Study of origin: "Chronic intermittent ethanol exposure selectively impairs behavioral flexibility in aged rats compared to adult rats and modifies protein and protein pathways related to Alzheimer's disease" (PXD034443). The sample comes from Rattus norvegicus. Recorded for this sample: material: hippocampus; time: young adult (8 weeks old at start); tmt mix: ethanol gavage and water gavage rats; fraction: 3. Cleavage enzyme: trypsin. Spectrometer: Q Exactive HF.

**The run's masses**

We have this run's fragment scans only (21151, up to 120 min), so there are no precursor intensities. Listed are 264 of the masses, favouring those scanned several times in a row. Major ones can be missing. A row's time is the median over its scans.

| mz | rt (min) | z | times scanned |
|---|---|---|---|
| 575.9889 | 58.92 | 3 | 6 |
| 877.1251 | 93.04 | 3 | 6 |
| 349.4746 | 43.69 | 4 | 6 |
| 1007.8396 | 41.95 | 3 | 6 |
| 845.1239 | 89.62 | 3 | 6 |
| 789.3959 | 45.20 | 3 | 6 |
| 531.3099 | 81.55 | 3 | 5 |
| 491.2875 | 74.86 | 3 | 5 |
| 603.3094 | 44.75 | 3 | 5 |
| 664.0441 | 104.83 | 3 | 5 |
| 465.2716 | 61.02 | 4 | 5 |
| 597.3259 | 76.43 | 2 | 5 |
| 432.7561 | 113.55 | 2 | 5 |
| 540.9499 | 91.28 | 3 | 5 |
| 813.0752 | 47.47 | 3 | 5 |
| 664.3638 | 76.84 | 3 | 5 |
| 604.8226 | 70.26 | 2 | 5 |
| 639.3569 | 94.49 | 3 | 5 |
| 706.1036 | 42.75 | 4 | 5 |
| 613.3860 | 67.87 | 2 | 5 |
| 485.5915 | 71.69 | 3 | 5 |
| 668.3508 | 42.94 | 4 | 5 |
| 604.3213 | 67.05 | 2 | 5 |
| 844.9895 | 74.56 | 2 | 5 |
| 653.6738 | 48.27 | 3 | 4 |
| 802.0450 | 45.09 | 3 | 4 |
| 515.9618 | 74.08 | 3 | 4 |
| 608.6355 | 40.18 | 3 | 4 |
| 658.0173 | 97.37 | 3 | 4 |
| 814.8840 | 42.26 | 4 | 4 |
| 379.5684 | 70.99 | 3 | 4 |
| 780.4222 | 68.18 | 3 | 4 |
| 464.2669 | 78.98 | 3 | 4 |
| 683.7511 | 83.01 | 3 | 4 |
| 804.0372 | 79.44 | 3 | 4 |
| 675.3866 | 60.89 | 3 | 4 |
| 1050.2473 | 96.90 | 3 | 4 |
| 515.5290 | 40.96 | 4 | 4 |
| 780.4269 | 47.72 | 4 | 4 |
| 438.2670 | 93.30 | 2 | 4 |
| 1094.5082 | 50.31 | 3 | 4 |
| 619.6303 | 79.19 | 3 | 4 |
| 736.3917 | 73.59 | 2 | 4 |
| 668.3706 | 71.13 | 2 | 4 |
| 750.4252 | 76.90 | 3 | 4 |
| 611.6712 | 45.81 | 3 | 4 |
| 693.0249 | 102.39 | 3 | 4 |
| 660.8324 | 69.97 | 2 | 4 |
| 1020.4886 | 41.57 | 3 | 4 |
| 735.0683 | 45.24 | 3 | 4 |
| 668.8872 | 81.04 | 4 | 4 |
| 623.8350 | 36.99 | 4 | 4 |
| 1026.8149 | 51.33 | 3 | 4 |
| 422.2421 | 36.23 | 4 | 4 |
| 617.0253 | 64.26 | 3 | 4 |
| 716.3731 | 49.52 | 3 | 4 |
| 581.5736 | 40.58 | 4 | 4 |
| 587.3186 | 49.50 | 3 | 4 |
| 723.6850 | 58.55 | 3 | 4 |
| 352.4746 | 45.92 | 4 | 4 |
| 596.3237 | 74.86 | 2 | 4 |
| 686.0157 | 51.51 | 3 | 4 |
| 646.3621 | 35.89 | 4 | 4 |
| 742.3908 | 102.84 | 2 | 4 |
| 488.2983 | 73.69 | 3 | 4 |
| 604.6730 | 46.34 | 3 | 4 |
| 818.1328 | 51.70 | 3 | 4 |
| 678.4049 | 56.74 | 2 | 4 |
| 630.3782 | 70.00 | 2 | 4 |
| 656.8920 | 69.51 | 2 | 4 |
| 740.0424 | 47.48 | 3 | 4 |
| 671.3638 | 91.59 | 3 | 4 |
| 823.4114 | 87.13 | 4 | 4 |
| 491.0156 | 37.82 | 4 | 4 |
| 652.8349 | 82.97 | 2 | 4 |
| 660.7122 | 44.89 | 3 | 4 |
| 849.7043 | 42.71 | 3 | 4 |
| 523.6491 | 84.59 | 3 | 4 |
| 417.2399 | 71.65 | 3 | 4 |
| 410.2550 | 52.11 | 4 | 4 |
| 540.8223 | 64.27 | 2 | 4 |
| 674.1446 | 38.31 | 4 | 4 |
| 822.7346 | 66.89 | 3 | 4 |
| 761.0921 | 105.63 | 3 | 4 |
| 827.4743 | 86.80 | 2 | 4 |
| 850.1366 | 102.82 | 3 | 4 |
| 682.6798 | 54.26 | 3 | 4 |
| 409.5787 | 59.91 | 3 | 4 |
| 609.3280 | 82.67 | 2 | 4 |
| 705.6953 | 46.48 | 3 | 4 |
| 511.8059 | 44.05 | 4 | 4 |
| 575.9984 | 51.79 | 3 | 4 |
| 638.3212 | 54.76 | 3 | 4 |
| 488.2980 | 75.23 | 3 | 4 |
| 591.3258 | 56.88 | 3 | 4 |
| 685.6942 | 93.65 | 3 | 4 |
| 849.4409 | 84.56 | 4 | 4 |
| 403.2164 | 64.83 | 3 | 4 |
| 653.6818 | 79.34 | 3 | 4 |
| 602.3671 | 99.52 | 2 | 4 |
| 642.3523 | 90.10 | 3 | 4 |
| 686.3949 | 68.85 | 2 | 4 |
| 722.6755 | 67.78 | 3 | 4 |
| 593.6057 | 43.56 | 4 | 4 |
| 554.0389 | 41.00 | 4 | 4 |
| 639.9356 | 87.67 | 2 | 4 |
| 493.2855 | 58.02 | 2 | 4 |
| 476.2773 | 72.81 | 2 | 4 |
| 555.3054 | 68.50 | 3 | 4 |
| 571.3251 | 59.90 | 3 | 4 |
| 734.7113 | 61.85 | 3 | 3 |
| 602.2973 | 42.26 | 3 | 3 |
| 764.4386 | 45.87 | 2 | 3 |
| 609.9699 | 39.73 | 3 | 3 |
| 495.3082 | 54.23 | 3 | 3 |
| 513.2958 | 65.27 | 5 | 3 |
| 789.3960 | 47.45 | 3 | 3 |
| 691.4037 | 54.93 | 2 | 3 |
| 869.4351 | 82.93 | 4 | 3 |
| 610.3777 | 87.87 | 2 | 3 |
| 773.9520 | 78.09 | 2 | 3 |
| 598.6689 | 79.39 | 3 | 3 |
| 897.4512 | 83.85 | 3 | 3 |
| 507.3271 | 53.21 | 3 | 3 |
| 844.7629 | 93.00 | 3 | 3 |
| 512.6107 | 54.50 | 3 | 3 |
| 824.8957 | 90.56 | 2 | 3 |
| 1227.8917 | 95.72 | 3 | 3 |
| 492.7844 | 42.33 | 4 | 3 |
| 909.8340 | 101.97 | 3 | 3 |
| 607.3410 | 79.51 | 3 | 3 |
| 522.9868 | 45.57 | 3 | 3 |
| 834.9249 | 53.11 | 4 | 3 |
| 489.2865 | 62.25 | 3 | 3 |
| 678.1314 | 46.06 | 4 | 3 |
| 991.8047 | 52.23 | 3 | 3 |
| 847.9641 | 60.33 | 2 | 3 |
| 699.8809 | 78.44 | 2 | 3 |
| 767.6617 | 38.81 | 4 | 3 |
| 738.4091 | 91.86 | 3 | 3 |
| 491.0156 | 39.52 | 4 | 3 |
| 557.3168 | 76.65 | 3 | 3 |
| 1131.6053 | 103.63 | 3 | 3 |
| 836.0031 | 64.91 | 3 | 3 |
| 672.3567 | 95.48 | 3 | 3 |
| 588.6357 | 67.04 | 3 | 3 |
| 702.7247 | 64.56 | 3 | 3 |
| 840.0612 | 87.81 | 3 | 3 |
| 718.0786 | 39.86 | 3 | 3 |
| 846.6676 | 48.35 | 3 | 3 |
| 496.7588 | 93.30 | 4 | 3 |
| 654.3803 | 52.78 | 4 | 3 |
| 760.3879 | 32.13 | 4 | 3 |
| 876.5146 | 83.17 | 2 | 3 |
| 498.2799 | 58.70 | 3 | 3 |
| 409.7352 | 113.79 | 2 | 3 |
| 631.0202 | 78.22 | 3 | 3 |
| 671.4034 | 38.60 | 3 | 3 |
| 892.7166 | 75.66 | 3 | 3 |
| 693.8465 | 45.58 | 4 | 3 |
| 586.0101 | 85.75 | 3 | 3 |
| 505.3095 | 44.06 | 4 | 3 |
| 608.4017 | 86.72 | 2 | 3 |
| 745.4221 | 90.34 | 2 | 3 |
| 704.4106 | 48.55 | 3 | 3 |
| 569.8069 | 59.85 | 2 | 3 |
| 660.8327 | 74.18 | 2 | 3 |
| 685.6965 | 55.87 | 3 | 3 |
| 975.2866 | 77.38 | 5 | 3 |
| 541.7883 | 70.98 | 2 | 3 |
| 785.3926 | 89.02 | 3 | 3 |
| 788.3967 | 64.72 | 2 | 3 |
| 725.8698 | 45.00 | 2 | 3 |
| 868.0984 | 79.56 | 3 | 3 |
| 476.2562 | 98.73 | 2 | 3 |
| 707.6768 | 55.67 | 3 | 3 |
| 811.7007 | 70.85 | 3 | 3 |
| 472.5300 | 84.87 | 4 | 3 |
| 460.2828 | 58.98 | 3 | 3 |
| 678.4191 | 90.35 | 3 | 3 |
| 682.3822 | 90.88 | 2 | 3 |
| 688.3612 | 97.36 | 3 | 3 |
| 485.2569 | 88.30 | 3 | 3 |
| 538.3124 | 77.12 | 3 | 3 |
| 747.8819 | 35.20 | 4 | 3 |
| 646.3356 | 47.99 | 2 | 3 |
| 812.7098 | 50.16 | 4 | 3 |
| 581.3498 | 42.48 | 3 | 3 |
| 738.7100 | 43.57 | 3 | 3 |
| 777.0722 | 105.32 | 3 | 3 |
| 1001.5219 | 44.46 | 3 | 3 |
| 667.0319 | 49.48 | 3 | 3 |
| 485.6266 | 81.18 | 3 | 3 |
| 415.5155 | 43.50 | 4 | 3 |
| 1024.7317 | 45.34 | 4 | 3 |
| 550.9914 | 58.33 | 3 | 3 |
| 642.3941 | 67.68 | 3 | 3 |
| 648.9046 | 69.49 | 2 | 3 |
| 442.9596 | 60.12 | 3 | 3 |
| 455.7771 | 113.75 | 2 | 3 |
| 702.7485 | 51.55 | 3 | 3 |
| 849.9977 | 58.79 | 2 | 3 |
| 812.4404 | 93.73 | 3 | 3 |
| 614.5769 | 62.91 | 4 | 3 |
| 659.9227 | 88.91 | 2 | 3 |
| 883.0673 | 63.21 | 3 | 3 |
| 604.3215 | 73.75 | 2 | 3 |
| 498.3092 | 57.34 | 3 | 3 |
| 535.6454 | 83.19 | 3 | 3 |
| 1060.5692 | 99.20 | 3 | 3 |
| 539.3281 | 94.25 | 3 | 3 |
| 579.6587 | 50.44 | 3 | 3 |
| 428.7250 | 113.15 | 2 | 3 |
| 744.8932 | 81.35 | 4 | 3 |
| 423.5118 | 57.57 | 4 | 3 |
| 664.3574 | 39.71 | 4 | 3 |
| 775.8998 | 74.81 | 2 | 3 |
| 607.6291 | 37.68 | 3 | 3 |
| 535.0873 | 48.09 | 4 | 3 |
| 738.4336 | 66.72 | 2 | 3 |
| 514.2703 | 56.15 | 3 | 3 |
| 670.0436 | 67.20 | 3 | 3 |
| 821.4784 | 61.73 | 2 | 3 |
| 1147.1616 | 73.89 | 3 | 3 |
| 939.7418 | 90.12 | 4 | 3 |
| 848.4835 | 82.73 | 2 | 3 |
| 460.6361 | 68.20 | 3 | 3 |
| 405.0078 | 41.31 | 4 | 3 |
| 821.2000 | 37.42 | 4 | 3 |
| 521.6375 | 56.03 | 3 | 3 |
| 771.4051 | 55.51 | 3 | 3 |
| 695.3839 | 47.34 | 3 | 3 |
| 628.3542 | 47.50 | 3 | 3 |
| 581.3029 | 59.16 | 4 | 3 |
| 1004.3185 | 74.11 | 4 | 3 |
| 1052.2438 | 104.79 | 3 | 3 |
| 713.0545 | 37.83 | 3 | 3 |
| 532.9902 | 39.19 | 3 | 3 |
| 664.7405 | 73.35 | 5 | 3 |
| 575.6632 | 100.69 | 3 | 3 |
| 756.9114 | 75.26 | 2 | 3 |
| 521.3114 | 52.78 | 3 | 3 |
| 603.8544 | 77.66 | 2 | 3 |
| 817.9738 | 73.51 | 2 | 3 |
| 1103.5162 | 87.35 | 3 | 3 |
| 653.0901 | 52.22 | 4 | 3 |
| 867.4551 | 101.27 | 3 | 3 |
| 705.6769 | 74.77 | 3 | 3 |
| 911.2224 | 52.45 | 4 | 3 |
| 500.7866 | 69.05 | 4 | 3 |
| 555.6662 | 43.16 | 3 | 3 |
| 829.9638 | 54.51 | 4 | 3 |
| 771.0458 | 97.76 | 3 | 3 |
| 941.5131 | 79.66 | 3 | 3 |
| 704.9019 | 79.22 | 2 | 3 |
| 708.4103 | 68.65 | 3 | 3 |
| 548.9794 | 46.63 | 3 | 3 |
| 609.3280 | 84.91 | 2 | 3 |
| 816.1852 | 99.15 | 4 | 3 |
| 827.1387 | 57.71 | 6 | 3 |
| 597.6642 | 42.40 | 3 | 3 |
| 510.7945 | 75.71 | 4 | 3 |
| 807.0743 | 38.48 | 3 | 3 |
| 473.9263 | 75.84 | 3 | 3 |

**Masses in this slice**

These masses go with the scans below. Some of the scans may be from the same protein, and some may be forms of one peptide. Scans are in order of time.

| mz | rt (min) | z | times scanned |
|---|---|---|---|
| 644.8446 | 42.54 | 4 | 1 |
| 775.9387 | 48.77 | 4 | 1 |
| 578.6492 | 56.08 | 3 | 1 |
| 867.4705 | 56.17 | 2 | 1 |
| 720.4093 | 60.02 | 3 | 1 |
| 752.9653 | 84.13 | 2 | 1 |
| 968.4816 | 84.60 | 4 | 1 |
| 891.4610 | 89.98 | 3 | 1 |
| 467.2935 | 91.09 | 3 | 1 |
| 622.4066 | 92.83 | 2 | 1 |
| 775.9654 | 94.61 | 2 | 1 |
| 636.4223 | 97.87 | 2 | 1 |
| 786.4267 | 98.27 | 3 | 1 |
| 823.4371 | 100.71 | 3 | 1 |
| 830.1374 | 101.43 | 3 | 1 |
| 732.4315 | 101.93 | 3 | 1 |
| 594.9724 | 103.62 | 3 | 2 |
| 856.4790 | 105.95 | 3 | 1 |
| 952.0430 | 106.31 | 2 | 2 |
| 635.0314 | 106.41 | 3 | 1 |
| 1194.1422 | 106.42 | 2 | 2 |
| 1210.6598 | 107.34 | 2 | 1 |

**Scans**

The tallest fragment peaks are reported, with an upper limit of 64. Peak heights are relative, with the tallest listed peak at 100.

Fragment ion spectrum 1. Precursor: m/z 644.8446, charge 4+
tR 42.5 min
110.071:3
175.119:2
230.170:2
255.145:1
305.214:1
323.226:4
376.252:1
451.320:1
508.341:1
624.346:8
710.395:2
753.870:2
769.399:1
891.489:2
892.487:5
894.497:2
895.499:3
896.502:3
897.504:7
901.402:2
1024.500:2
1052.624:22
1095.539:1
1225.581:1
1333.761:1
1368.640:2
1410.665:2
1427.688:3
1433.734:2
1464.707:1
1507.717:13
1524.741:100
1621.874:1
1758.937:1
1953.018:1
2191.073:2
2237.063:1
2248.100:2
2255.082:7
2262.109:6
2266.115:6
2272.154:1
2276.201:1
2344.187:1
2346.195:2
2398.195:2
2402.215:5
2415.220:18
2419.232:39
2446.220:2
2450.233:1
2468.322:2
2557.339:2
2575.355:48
Peak labels: 175.119 y1; 624.346 y6; 1427.688 y13; 1524.741 y14; 376.252 b1; 1052.624 b4; 1333.761 b7; 1953.018 b12; 255.145 y2-NH3; 1024.500 y9-NH3; 1095.539 y10-NH3; 1410.665 y13-NH3; 1507.717 y14-NH3; 753.870 y14-H2O 2+; 305.214 cleaved tag
ID: [+304.2071]-AEK[+304.2071]DPPSMAC[+57.0215]TRPPSAPR 90%
Source protein: Ephrin type-A receptor 6 (Epha6, P54758) (or a close relative)

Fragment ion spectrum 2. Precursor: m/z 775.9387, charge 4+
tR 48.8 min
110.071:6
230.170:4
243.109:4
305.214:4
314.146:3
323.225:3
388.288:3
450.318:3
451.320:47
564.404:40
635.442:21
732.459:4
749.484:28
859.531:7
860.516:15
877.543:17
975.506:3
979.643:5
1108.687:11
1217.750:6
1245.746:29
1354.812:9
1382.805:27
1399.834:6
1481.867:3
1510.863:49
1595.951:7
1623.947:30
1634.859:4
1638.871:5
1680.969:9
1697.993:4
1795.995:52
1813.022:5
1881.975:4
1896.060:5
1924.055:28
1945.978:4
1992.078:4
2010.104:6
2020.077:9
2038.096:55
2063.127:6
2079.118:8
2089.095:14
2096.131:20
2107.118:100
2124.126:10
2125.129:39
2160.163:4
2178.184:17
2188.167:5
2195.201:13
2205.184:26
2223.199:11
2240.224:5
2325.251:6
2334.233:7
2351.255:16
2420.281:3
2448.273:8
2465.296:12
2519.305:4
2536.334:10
Peak labels: 451.320 y1; 564.404 y2; 635.442 y3; 749.484 y4; 877.543 y5; 979.643 b3; 1108.687 b4; 1245.746 b5; 1382.805 b6; 1510.863 b7; 1623.947 b8; 1680.969 b9; 1795.995 b10; 1924.055 b11; 2038.096 b12; 2125.129 b13; 732.459 y4-NH3; 860.516 y5-NH3; 2020.077 b12-H2O; 2107.118 b13-H2O; 2334.233 b15-H2O; 2448.273 b16-H2O; 2519.305 b17-H2O; 1217.750 a5; 1354.812 a6; 1595.951 a8; 1896.060 a11; 2010.104 a12; 243.109 internal QN; 314.146 internal QNA; 110.071 imm. H; 305.214 cleaved tag
ID: [+304.2071]-K[+304.2071]LEEHHQIGDQNSVQNALK[+304.2071] 99%
Source protein: Spectrin repeat containing nuclear envelope protein 1 (Syne1, A0ABK0LEP2)

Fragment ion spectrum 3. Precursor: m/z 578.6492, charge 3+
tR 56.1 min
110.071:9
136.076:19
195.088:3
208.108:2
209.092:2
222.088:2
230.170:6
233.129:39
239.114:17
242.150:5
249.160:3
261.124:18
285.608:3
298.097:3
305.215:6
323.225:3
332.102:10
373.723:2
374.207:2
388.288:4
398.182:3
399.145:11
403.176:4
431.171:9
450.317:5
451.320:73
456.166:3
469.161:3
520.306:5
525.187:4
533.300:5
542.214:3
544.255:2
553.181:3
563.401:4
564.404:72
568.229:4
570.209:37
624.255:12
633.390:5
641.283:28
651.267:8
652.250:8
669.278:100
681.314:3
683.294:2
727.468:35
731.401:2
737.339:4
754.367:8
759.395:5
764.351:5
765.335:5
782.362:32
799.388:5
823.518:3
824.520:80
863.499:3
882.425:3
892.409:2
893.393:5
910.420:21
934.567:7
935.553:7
Peak labels: 451.320 y1; 564.404 y2; 727.468 y3; 824.520 y4; 239.114 b2; 399.145 b3; 456.166 b4; 570.209 b5; 285.608 b5 2+; 669.278 b6; 782.362 b7; 910.420 b8; 935.553 y5-NH3; 553.181 b5-NH3; 651.267 b6-H2O; 652.250 b6-NH3; 764.351 b7-H2O; 765.335 b7-NH3; 892.409 b8-H2O; 893.393 b8-NH3; 542.214 a5; 641.283 a6; 754.367 a7; 882.425 a8; 233.129 internal PY-CO; 242.150 internal LQ; 261.124 internal PY; 298.097 internal HC[+57.0215]; 332.102 internal C[+57.0215]GN; 374.207 internal PYL; 431.171 internal C[+57.0215]GNV; 469.161 internal HC[+57.0215]GN; 110.071 imm. H; 136.076 imm. Y; 305.215 cleaved tag
ID: THC[+57.0215]GNVLQPYLK[+304.2071] 99%
Source protein: Phytanoyl-CoA hydroxylase-interacting protein (Phyhip, Q568Z9)

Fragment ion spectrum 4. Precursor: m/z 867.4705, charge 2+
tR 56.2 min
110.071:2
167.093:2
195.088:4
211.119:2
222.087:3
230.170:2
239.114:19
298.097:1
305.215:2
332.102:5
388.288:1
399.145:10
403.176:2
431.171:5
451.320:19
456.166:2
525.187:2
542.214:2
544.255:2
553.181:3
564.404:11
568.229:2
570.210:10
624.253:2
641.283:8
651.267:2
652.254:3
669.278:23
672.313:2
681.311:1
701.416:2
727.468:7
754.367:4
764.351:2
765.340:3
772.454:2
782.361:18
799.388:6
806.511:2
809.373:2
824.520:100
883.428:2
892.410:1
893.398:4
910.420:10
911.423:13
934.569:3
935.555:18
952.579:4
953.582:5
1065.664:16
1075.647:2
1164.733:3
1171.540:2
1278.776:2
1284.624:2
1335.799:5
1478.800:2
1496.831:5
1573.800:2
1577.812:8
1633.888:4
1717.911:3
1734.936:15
Same neutral mass as scan 3, in a different charge state and at about the same time. Shared peaks include scan 3's b5, b6, b7, b8, y1, y2, y3 and y4.
Peak labels: 451.320 y1; 564.404 y2; 727.468 y3; 824.520 y4; 952.579 y5; 1065.664 y6; 1164.733 y7; 1278.776 y8; 1335.799 y9; 239.114 b2; 399.145 b3; 456.166 b4; 570.210 b5; 669.278 b6; 782.361 b7; 910.420 b8; 806.511 y4-H2O; 935.555 y5-NH3; 1478.800 y10-NH3; 553.181 b5-NH3; 651.267 b6-H2O; 652.254 b6-NH3; 764.351 b7-H2O; 765.340 b7-NH3; 892.410 b8-H2O; 893.398 b8-NH3; 211.119 a2; 542.214 a5; 641.283 a6; 754.367 a7; 298.097 internal HC[+57.0215]; 332.102 internal C[+57.0215]GN; 431.171 internal C[+57.0215]GNV; 110.071 imm. H; 305.215 cleaved tag
ID: THC[+57.0215]GNVLQPYLK[+304.2071] 99%
Source protein: Phytanoyl-CoA hydroxylase-interacting protein (Phyhip, Q568Z9)

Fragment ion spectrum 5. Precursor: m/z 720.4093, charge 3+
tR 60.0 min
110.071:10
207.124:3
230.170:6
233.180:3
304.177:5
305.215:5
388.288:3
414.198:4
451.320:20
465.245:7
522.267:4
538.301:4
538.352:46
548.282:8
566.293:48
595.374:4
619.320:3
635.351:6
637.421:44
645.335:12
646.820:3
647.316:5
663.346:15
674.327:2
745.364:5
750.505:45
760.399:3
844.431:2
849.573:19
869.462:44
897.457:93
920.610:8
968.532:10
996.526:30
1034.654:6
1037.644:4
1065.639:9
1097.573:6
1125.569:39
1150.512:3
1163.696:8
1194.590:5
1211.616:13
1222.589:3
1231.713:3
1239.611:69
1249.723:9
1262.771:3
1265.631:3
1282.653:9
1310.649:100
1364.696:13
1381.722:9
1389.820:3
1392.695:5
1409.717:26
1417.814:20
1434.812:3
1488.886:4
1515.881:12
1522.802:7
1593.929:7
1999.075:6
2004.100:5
Peak labels: 451.320 y1; 538.352 y2; 637.421 y3; 750.505 y4; 849.573 y5; 920.610 y6; 1034.654 y7; 1163.696 y8; 1262.771 y9; 1593.929 y12; 465.245 b1; 566.293 b2; 663.346 b3; 760.399 b4; 897.457 b5; 996.526 b6; 1125.569 b7; 1239.611 b8; 1310.649 b9; 1409.717 b10; 1522.802 b11; 548.282 b2-H2O; 645.335 b3-H2O; 1222.589 b8-NH3; 646.820 b9-H2O 2+; 647.316 b9-NH3 2+; 1392.695 b10-NH3; 538.301 a2; 635.351 a3; 869.462 a5; 968.532 a6; 1097.573 a7; 1211.616 a8; 1282.653 a9; 1381.722 a10; 414.198 internal VENA; 674.327 internal PPHVEN; 110.071 imm. H; 305.215 cleaved tag
ID: [+304.2071]-C[+57.0215]TPPHVENAVIVSK[+304.2071] 99%
Source protein: Complement component receptor 1-like protein (Cr1l, Q63135)

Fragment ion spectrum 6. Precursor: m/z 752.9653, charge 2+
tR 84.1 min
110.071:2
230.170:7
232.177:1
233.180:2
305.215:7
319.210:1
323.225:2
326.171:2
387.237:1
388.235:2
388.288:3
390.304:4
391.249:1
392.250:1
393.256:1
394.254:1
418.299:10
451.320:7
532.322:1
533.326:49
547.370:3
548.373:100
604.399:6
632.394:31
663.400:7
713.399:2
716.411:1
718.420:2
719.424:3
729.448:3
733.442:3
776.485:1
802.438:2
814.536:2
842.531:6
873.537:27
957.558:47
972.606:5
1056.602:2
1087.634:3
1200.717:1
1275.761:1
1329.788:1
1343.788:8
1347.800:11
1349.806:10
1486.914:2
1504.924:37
Peak labels: 451.320 y1; 548.373 y2; 663.400 y3; 776.485 y4; 873.537 y5; 972.606 y6; 1087.634 y7; 418.299 b1; 533.326 b2; 632.394 b3; 729.448 b4; 842.531 b5; 957.558 b6; 390.304 a1; 604.399 a3; 814.536 a5; 1504.924 precursor; 326.171 internal PLD; 305.215 cleaved tag
ID: [+304.2071]-LDVPLDPK[+304.2071] 99%
Source protein: Neuronal cell adhesion molecule (Nrcam, P97686)

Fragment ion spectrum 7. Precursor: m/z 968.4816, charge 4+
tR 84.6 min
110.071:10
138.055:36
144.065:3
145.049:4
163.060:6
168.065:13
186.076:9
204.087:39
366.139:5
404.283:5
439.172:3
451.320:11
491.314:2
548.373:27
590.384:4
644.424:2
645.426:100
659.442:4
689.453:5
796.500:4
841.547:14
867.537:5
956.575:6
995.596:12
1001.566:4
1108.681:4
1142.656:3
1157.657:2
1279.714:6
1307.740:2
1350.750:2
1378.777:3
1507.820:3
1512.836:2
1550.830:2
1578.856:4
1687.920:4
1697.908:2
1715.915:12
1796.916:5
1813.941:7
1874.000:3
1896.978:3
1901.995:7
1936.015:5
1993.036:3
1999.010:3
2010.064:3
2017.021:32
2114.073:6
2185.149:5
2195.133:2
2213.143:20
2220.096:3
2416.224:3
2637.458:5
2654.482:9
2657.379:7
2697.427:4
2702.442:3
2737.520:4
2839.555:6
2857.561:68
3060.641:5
Peak labels: 451.320 y1; 548.373 y2; 645.426 y3; 841.547 y5; 956.575 y6; 1142.656 y7; 1279.714 y8; 1350.750 y9; 1550.830 y11; 404.283 b1; 491.314 b2; 590.384 b3; 689.453 b4; 1512.836 b12; 1813.941 b14; 2010.064 b16; 1796.916 b14-NH3; 1993.036 b16-NH3; 138.055 ox HexNAc fragment; 144.065 ox HexNAc fragment; 168.065 ox HexNAc-2H2O; 186.076 ox HexNAc-H2O; 204.087 ox HexNAc; 366.139 ox HexHexNAc; 2654.482 Y0; 2857.561 Y1; 3060.641 Y2; 439.172 internal HWD; 110.071 imm. H
ID: [+304.2071]-VSVVN[+1216.4229]STLAEAHWDPVPPK[+304.2071] 90%
Source protein: Neuronal cell adhesion molecule (Nrcam, P97686)

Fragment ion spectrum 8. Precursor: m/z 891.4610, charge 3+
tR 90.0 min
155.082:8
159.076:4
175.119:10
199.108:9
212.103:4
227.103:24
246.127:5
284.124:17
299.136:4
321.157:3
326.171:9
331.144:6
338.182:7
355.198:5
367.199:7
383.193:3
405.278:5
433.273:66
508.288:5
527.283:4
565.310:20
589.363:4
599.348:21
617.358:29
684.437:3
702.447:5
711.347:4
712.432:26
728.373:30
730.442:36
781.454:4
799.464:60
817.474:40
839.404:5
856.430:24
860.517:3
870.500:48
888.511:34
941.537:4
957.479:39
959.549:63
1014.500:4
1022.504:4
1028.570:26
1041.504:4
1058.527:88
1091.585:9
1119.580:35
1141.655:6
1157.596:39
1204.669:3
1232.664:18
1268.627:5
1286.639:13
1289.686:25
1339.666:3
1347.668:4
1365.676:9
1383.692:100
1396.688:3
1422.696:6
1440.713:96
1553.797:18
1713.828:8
Peak labels: 175.119 y1; 338.182 y2; 508.288 y4; 565.310 y5; 728.373 y6; 856.430 y7; 957.479 y8; 1058.527 y9; 1157.596 y10; 1286.639 y11; 1383.692 y12; 1440.713 y13; 1553.797 y14; 1713.828 y15; 433.273 b1; 617.358 b3; 730.442 b4; 817.474 b5; 888.511 b6; 959.549 b7; 1119.580 b8; 1232.664 b9; 1289.686 b10; 321.157 y2-NH3; 711.347 y6-NH3; 839.404 y7-NH3; 1041.504 y9-NH3; 1268.627 y11-H2O; 1365.676 y12-H2O; 1422.696 y13-H2O; 599.348 b3-H2O; 712.432 b4-H2O; 799.464 b5-H2O; 870.500 b6-H2O; 941.537 b7-H2O; 405.278 a1; 589.363 a3; 702.447 a4; 860.517 a6; 1091.585 a8; 1204.669 a9; 155.082 internal GP; 159.076 internal SA; 199.108 internal PE-CO; 227.103 internal PE; 284.124 internal GPE; 326.171 internal PEV; 331.144 internal C[+57.0215]LG; 383.193 internal GPEV; 527.283 internal PSLSAA
ID: [+304.2071]-QPSLSAAC[+57.0215]LGPEVTTQYGGLYR 99%
Source protein: Acylamino-acid-releasing enzyme (Apeh, P13676)

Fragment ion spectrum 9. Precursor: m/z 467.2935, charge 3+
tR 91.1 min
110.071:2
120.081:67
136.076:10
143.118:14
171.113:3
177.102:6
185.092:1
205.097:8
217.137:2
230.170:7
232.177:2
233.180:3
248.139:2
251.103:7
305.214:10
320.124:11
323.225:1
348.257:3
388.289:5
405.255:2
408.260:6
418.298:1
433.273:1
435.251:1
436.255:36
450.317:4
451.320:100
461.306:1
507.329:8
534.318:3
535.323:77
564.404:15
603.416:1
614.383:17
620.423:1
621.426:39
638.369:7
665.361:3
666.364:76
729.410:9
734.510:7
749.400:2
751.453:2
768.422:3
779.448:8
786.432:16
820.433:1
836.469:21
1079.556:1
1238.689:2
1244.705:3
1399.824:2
Peak labels: 451.320 y1; 564.404 y2; 621.426 y3; 734.510 y4; 436.255 b1; 535.323 b2; 666.364 b3; 779.448 b4; 836.469 b5; 603.416 y3-H2O; 408.260 a1; 507.329 a2; 638.369 a3; 751.453 a4; 143.118 internal LG-CO; 171.113 internal LG; 305.214 cleaved tag
ID: [+304.2071]-MVMLGLK[+304.2071] 99%
Source protein: Valine--tRNA ligase (Vars1, Q04462)

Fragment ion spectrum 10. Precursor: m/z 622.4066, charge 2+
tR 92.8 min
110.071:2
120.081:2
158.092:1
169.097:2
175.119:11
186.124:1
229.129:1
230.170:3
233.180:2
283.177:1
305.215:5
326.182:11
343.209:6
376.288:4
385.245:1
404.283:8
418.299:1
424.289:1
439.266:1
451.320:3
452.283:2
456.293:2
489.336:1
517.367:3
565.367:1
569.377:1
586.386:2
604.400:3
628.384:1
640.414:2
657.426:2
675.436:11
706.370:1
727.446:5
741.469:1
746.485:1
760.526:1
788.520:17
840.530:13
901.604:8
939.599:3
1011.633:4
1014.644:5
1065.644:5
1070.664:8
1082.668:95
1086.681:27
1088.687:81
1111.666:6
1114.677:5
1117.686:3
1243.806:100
Peak labels: 175.119 y1; 343.209 y3; 456.293 y4; 569.377 y5; 640.414 y6; 727.446 y7; 840.530 y8; 404.283 b1; 517.367 b2; 604.400 b3; 675.436 b4; 788.520 b5; 901.604 b6; 158.092 y1-NH3; 229.129 y2-NH3; 326.182 y3-NH3; 439.266 y4-NH3; 586.386 b3-H2O; 657.426 b4-H2O; 376.288 a1; 760.526 a5; 1243.806 precursor; 385.245 internal LSAL; 305.215 cleaved tag
ID: [+304.2071]-VLSALLPAR 99%
Source protein: 1-acylglycerol-3-phosphate O-acyltransferase 5 (Agpat5, A0ABK0M2Y8)

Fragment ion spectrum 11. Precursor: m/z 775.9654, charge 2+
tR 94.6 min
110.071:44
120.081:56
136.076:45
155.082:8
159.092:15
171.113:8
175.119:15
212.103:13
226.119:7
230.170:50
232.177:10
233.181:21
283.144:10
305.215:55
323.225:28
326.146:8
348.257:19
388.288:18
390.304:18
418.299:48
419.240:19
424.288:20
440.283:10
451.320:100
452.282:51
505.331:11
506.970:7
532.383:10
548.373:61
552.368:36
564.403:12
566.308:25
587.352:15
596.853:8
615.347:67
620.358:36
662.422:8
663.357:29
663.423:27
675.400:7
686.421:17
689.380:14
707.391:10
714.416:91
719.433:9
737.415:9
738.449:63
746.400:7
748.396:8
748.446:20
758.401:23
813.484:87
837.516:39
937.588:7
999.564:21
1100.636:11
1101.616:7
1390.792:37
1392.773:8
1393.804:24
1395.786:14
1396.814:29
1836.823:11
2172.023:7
Peak labels: 451.320 y1; 552.368 y2; 738.449 y3; 837.516 y4; 452.282 b1; 615.347 b2; 714.416 b3; 813.484 b4; 999.564 b5; 424.288 a1; 587.352 a2; 686.421 a3; 120.081 imm. F; 136.076 imm. Y; 159.092 imm. W; 305.215 cleaved tag
ID: [+304.2071]-FYVVWTK[+304.2071] 99%
Source protein: Ac2-233 (Igtp, Q7TPJ1)

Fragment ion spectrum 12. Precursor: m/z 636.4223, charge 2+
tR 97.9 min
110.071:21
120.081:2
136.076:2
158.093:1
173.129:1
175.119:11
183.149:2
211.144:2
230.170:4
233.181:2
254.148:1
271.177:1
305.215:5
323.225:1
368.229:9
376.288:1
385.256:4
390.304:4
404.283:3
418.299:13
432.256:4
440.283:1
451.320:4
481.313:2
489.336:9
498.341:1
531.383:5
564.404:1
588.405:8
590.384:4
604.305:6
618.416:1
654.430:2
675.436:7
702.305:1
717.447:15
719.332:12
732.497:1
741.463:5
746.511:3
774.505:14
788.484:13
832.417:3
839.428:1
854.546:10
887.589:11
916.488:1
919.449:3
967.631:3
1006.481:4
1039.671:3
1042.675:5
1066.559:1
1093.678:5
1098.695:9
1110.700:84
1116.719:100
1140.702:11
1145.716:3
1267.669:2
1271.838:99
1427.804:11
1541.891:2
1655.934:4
Peak labels: 175.119 y1; 385.256 y3; 498.341 y4; 654.430 y6; 741.463 y7; 854.546 y8; 418.299 b1; 531.383 b2; 618.416 b3; 675.436 b4; 774.505 b5; 887.589 b6; 158.093 y1-NH3; 271.177 y2-NH3; 368.229 y3-NH3; 481.313 y4-NH3; 390.304 a1; 746.511 a5; 1271.838 precursor; 305.215 cleaved tag
ID: [+304.2071]-LLSGVLPLR 99%
Source protein: Spectrin repeat containing nuclear envelope protein 1 (Syne1, A0ABK0LEP2)

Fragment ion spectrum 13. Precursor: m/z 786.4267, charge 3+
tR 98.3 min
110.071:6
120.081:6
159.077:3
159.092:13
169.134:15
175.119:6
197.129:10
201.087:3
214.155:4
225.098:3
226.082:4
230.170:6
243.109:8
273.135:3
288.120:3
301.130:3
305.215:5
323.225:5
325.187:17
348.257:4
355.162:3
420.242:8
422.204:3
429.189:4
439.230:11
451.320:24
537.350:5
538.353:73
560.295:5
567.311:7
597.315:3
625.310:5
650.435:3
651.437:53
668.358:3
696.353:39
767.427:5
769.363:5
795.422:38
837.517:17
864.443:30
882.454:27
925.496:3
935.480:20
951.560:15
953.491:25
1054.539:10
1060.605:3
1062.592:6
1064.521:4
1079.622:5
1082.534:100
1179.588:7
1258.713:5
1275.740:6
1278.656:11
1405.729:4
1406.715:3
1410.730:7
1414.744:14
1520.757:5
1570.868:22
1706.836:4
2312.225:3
Peak labels: 451.320 y1; 538.353 y2; 651.437 y3; 837.517 y4; 951.560 y5; 1079.622 y6; 1275.740 y8; 420.242 b1; 567.311 b2; 696.353 b3; 795.422 b4; 882.454 b5; 953.491 b6; 1082.534 b7; 1179.588 b8; 1278.656 b9; 1406.715 b10; 1520.757 b11; 1706.836 b12; 1062.592 y6-NH3; 1258.713 y8-NH3; 864.443 b5-H2O; 935.480 b6-H2O; 1064.521 b7-H2O; 668.358 a3; 767.427 a4; 925.496 a6; 1054.539 a7; 159.077 internal SA; 169.134 internal PV-CO; 197.129 internal PV; 201.087 internal AE; 243.109 internal QN; 273.135 internal NW-CO; 288.120 internal SAE; 301.130 internal NW; 325.187 internal PVQ; 429.189 internal QNW; 439.230 internal PVQN; 625.310 internal PVQNW; 120.081 imm. F; 159.092 imm. W; 305.215 cleaved tag
ID: [+304.2071]-DFEVSAEPVQNWLSK[+304.2071] 99%
Source protein: Spectrin repeat containing nuclear envelope protein 1 (Syne1, A0ABK0LEP2)

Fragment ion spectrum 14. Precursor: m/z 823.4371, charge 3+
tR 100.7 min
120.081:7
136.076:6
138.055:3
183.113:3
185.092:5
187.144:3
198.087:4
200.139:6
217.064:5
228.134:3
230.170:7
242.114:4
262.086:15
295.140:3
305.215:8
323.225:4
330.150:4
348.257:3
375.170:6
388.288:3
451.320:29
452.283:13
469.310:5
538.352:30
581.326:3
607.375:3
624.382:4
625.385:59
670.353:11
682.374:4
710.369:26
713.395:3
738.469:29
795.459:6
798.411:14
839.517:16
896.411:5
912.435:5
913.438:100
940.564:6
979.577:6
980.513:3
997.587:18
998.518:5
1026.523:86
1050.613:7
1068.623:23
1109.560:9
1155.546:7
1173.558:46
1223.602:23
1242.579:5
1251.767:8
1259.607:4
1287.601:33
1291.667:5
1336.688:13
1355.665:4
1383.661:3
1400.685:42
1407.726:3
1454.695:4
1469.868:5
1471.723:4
Peak labels: 451.320 y1; 538.352 y2; 625.385 y3; 738.469 y4; 839.517 y5; 940.564 y6; 997.587 y7; 1068.623 y8; 452.283 b1; 670.353 b2; 798.411 b3; 913.438 b4; 1026.523 b5; 1173.558 b6; 1287.601 b7; 1400.685 b8; 1471.723 b9; 607.375 y3-H2O; 979.577 y7-H2O; 1050.613 y8-H2O; 896.411 b4-NH3; 1109.560 b6-CH4SO; 1155.546 b6-H2O; 1223.602 b7-CH4SO; 1336.688 b8-CH4SO; 1383.661 b8-NH3; 1407.726 b9-CH4SO; 1454.695 b9-NH3; 1259.607 a7; 200.139 internal NI-CO; 228.134 internal NI; 262.086 internal M[+15.9949]N; 375.170 internal LM[+15.9949]N; 120.081 imm. F; 305.215 cleaved tag
ID: [+304.2071]-FW[+31.9898]QDLM[+15.9949]NIAGTTLSSK[+304.2071] 90%
Source protein: T-complex protein 1 subunit beta (Cct2, Q5XIM9)

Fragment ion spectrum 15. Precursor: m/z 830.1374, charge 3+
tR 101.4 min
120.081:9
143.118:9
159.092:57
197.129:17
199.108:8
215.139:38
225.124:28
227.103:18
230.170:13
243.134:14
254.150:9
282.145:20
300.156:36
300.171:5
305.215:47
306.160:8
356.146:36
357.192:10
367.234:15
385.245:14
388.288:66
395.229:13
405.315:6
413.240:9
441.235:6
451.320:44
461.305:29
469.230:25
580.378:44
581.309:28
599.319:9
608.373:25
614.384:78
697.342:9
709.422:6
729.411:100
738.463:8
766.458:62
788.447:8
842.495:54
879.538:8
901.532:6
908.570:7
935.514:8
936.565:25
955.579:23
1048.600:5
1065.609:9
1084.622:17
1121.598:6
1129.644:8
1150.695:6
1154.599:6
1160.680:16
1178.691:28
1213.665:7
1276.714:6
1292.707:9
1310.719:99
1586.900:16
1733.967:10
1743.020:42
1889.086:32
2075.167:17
Peak labels: 451.320 y1; 614.384 y2; 729.411 y3; 842.495 y4; 955.579 y5; 1084.622 y6; 1213.665 y7; 1310.719 y8; 1743.020 y9; 243.134 b2; 300.156 b3; 413.240 b4; 599.319 b5; 1178.691 b7; 1292.707 y8-H2O; 225.124 b2-H2O; 282.145 b3-H2O; 395.229 b4-H2O; 581.309 b5-H2O; 1160.680 b7-H2O; 215.139 a2; 385.245 a4; 1150.695 a7; 199.108 internal PE-CO; 227.103 internal PE; 300.171 internal LW; 356.146 internal PEE; 357.192 internal GLW; 469.230 internal PEEL; 580.378 internal FK[+304.2071]; 697.342 internal PEELID; 766.458 internal WFK[+304.2071]; 788.447 internal K[+304.2071]PEE; 879.538 internal LWFK[+304.2071]; 120.081 imm. F; 159.092 imm. W; 305.215 cleaved tag
ID: EIGLWFK[+304.2071]PEELIDYK[+304.2071] 99%
Source protein: Nucleoside diphosphate kinase B (Nme2, P19804)

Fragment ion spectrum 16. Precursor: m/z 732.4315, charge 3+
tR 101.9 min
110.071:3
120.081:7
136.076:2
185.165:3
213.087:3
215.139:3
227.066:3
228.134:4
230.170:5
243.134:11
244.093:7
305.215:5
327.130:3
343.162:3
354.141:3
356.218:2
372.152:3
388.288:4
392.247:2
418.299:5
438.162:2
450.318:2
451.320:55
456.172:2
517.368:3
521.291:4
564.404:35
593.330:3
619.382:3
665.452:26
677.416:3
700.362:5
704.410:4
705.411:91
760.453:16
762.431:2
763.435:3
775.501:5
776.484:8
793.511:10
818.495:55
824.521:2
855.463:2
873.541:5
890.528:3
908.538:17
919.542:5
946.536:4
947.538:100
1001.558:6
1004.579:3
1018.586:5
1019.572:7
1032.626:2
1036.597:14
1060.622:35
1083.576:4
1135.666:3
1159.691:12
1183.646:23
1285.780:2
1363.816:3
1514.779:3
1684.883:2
Peak labels: 451.320 y1; 564.404 y2; 665.452 y3; 793.511 y4; 908.538 y5; 1036.597 y6; 1135.666 y7; 392.247 b1; 521.291 b2; 705.411 b4; 818.495 b5; 947.538 b6; 1060.622 b7; 1159.691 b8; 775.501 y4-H2O; 776.484 y4-NH3; 890.528 y5-H2O; 1018.586 y6-H2O; 1019.572 y6-NH3; 677.416 a4; 919.542 a6; 1032.626 a7; 215.139 internal TL; 228.134 internal VQ; 243.134 internal LE; 244.093 internal QD; 343.162 internal VQD; 356.218 internal LLE; 372.152 internal QDQ; 305.215 cleaved tag
ID: [+304.2071]-SEALLELVQDQTLK[+304.2071] 99%
Source protein: Spectrin repeat containing nuclear envelope protein 1 (Syne1, A0ABK0LEP2)

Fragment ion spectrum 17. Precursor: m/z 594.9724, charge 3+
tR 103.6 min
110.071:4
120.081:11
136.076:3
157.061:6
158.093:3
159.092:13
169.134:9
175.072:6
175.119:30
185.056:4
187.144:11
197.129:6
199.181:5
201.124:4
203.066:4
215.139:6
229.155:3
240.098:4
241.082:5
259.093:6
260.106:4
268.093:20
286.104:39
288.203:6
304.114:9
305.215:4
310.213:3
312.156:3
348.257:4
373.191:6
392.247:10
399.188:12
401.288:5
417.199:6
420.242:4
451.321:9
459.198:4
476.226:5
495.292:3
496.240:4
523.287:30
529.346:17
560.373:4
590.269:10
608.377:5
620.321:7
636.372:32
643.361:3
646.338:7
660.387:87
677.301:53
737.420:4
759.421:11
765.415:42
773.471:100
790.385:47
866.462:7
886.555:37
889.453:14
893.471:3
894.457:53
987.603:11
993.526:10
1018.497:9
Peak labels: 175.119 y1; 476.226 y3; 590.269 y4; 677.301 y5; 790.385 y6; 889.453 y7; 1018.497 y8; 392.247 b1; 523.287 b2; 636.372 b3; 765.415 b4; 894.457 b5; 993.526 b6; 158.093 y1-NH3; 459.198 y3-NH3; 495.292 a2; 608.377 a3; 737.420 a4; 866.462 a5; 201.124 internal IS; 241.082 internal EE-H2O; 259.093 internal EE; 159.092 imm. W; 305.215 cleaved tag
ID: [+304.2071]-SMLEEVISNWDR 99%
Source protein: Spectrin repeat containing nuclear envelope protein 1 (Syne1, A0ABK0LEP2)

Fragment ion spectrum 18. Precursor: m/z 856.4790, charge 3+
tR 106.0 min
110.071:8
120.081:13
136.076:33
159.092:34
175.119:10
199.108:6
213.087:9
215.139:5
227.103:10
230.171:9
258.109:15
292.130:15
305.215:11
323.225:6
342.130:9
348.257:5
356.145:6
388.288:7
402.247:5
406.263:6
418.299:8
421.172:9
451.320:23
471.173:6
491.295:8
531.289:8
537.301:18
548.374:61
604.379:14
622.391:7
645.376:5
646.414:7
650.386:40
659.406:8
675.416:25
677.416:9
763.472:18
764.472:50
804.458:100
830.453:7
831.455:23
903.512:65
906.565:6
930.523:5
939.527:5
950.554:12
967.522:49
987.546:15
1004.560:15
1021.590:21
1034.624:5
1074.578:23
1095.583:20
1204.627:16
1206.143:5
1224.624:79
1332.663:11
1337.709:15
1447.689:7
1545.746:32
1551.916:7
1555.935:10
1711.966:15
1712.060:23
Peak labels: 451.320 y1; 548.374 y2; 677.416 y3; 903.512 y5; 1004.560 y6; 491.295 b1; 604.379 b2; 675.416 b3; 804.458 b4; 967.522 b5; 1095.583 b6; 1224.624 b7; 1337.709 b8; 659.406 y3-H2O; 939.527 a5; 199.108 internal TP; 215.139 internal LT; 227.103 internal PE; 258.109 internal QE; 292.130 internal YQ; 356.145 internal PEE; 421.172 internal EYQ; 136.076 imm. Y; 159.092 imm. W; 305.215 cleaved tag
ID: [+304.2071]-WLAEYQEILLTPEEPK[+304.2071] 99%
Source protein: Spectrin repeat containing nuclear envelope protein 1 (Syne1, A0ABK0LEP2)
Apparently also in the isolation window: [+304.2071]-TMILWAPDEESGVWLEQVR [z=3] - 175.119 y1; 402.247 y3; 531.289 y4; 537.301 b2; 650.386 b3; 763.472 b4; 830.453 y6

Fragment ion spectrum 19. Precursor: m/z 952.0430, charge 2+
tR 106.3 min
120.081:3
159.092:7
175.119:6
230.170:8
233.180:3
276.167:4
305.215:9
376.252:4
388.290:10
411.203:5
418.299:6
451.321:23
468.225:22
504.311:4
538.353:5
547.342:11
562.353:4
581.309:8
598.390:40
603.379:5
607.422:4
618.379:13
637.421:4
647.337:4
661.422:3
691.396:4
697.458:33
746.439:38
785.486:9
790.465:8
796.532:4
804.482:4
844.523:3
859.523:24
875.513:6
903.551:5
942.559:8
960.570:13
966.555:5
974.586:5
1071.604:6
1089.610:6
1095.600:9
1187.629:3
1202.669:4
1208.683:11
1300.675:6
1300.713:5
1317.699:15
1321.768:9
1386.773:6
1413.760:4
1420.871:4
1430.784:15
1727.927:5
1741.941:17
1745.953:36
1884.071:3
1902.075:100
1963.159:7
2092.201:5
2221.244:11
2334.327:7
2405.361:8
Peak labels: 175.119 y1; 276.167 y2; 647.337 y5; 1187.629 y10; 1300.713 y11; 376.252 b1; 504.311 b2; 603.379 b3; 844.523 b5; 691.396 y12-H2O 2+; 305.215 cleaved tag
ID: [+304.2071]-AQVLQLVAELEETR 90%
Source protein: Coiled-coil domain containing 136 (Ccdc136, D4AAR7)

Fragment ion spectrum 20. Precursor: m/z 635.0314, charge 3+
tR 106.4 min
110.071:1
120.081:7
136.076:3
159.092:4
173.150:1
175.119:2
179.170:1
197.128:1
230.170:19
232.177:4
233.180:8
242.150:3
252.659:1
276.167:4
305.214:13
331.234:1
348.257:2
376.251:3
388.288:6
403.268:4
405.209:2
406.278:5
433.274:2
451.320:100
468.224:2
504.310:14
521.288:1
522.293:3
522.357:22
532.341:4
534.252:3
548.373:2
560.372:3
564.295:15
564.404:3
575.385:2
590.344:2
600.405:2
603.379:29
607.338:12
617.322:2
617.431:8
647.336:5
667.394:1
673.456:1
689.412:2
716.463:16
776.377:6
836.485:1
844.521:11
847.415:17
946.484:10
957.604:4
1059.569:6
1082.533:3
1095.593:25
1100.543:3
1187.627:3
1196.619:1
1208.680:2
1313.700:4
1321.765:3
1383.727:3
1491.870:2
The same neutral mass as scan 19, in a different charge state and at about the same time. Shared peaks include that scan's b1, b2, b3, b5, y1, y2, y5 and y10.
Peak labels: 175.119 y1; 276.167 y2; 405.209 y3; 534.252 y4; 647.336 y5; 776.377 y6; 847.415 y7; 946.484 y8; 1059.569 y9; 1187.627 y10; 376.251 b1; 504.310 b2; 603.379 b3; 716.463 b4; 844.521 b5; 957.604 b6; 521.288 y9-H2O 2+; 348.257 a1; 575.385 a3; 305.214 cleaved tag
ID: [+304.2071]-AQVLQLVAELEETR 99%
Source protein: Coiled-coil domain containing 136 (Ccdc136, D4AAR7)

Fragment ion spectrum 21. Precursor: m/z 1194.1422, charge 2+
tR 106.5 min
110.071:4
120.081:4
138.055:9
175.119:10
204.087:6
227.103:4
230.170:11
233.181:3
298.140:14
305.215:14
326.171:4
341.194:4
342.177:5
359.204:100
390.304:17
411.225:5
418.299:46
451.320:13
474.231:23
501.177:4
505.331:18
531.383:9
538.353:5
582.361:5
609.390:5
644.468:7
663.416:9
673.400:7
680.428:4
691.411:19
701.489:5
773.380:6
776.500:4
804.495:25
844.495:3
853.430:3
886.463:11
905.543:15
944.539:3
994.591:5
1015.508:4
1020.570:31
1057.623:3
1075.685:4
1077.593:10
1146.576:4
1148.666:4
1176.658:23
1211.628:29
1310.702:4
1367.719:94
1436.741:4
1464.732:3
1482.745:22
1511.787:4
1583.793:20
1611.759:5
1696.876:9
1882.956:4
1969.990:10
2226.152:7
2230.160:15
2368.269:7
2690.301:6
Peak labels: 175.119 y1; 359.204 y3; 474.231 y4; 773.380 y7; 886.463 y8; 1015.508 y9; 1211.628 y11; 1310.702 y12; 1367.719 y13; 1482.745 y14; 1583.793 y15; 1696.876 y16; 1882.956 y17; 1969.990 y18; 418.299 b1; 505.331 b2; 691.411 b3; 804.495 b4; 905.543 b5; 1020.570 b6; 1077.593 b7; 1176.658 b8; 341.194 y3-H2O; 342.177 y3-NH3; 1464.732 y14-H2O; 673.400 b3-H2O; 390.304 a1; 663.416 a3; 776.500 a4; 1148.666 a8; 326.171 internal PVE; 305.215 cleaved tag
ID: [+304.2071]-ISWLTN[+0.9840]GVPVEIALDDPSR 99%
Source protein: Neuronal cell adhesion molecule (Nrcam, P97686)

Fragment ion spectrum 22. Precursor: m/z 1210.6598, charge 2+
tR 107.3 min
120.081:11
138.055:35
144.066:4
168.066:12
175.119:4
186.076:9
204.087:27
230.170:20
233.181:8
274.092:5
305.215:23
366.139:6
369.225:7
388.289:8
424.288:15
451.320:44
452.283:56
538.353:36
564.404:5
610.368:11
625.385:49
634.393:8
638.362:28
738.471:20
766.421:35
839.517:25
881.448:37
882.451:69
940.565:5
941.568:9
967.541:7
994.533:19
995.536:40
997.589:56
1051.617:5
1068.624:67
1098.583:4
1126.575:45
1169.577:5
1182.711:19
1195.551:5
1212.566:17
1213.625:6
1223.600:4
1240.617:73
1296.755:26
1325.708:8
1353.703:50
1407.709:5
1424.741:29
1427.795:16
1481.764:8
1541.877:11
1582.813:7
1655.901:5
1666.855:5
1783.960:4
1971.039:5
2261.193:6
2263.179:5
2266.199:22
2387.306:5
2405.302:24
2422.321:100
Against scan 14, the neutral mass is about 47.98 Da lighter. Shared peaks include that scan's y1, y2, y3, y4, y5, y6, y7 and y8.
Peak labels: 451.320 y1; 538.353 y2; 625.385 y3; 738.471 y4; 839.517 y5; 940.565 y6; 997.589 y7; 1068.624 y8; 452.283 b1; 638.362 b2; 766.421 b3; 881.448 b4; 994.533 b5; 424.288 a1; 610.368 a2; 120.081 imm. F; 305.215 cleaved tag
ID: [+304.2071]-FWQDLMNIAGTTLSSK[+304.2071] 99%
Source protein: T-complex protein 1 subunit beta (Cct2, Q5XIM9)

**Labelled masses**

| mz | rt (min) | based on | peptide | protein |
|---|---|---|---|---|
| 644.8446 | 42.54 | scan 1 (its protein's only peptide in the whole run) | [+304.2071]-AEK[+304.2071]DPPSMAC[+57.0215]TRPPSAPR | Epha6 (or a close relative) (rests on one peptide) |
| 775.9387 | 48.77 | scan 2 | [+304.2071]-K[+304.2071]LEEHHQIGDQNSVQNALK[+304.2071] | Syne1 |
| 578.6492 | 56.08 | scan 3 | THC[+57.0215]GNVLQPYLK[+304.2071] | Phyhip |
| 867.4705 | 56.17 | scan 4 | THC[+57.0215]GNVLQPYLK[+304.2071] | Phyhip |
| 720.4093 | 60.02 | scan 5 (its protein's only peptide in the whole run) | [+304.2071]-C[+57.0215]TPPHVENAVIVSK[+304.2071] | Cr1l (rests on one peptide) |
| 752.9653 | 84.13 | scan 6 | [+304.2071]-LDVPLDPK[+304.2071] | Nrcam |
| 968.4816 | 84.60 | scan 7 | [+304.2071]-VSVVN[+1216.4229]STLAEAHWDPVPPK[+304.2071] | Nrcam |
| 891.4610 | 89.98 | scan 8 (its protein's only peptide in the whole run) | [+304.2071]-QPSLSAAC[+57.0215]LGPEVTTQYGGLYR | Apeh (rests on one peptide) |
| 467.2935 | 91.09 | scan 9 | [+304.2071]-MVMLGLK[+304.2071] | Vars1 |
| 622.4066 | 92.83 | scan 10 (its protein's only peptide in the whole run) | [+304.2071]-VLSALLPAR | Agpat5 (rests on one peptide) |
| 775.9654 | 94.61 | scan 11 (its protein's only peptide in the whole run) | [+304.2071]-FYVVWTK[+304.2071] | Igtp (rests on one peptide) |
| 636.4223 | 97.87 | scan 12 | [+304.2071]-LLSGVLPLR | Syne1 |
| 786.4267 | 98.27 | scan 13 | [+304.2071]-DFEVSAEPVQNWLSK[+304.2071] | Syne1 |
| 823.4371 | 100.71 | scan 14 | [+304.2071]-FW[+31.9898]QDLM[+15.9949]NIAGTTLSSK[+304.2071] | Cct2 |
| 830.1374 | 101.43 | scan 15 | EIGLWFK[+304.2071]PEELIDYK[+304.2071] | Nme2 |
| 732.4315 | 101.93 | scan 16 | [+304.2071]-SEALLELVQDQTLK[+304.2071] | Syne1 |
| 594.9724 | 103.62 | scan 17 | [+304.2071]-SMLEEVISNWDR | Syne1 |
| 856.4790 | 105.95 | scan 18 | [+304.2071]-WLAEYQEILLTPEEPK[+304.2071] | Syne1 |
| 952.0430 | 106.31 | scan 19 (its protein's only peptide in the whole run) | [+304.2071]-AQVLQLVAELEETR | Ccdc136 (rests on one peptide) |
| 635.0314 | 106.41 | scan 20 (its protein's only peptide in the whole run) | [+304.2071]-AQVLQLVAELEETR | Ccdc136 (rests on one peptide) |
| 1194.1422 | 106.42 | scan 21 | [+304.2071]-ISWLTN[+0.9840]GVPVEIALDDPSR | Nrcam |
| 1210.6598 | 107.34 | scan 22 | [+304.2071]-FWQDLMNIAGTTLSSK[+304.2071] | Cct2 |

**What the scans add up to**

- Scans 2, 12, 13, 16, 17 and 18: 6 peptides of Spectrin repeat containing nuclear envelope protein 1 (Syne1, A0ABK0LEP2). These scans cover residues 596-607, 3165-3179, 3819-3834, 3868-3881, 6335-6343 and 7047-7065 of its 8820 residues.
- Scans 6, 7 and 21: 3 peptides of Neuronal cell adhesion molecule (Nrcam, P97686). These scans cover residues 30-37, 392-410 and 854-872 of its 1214 residues.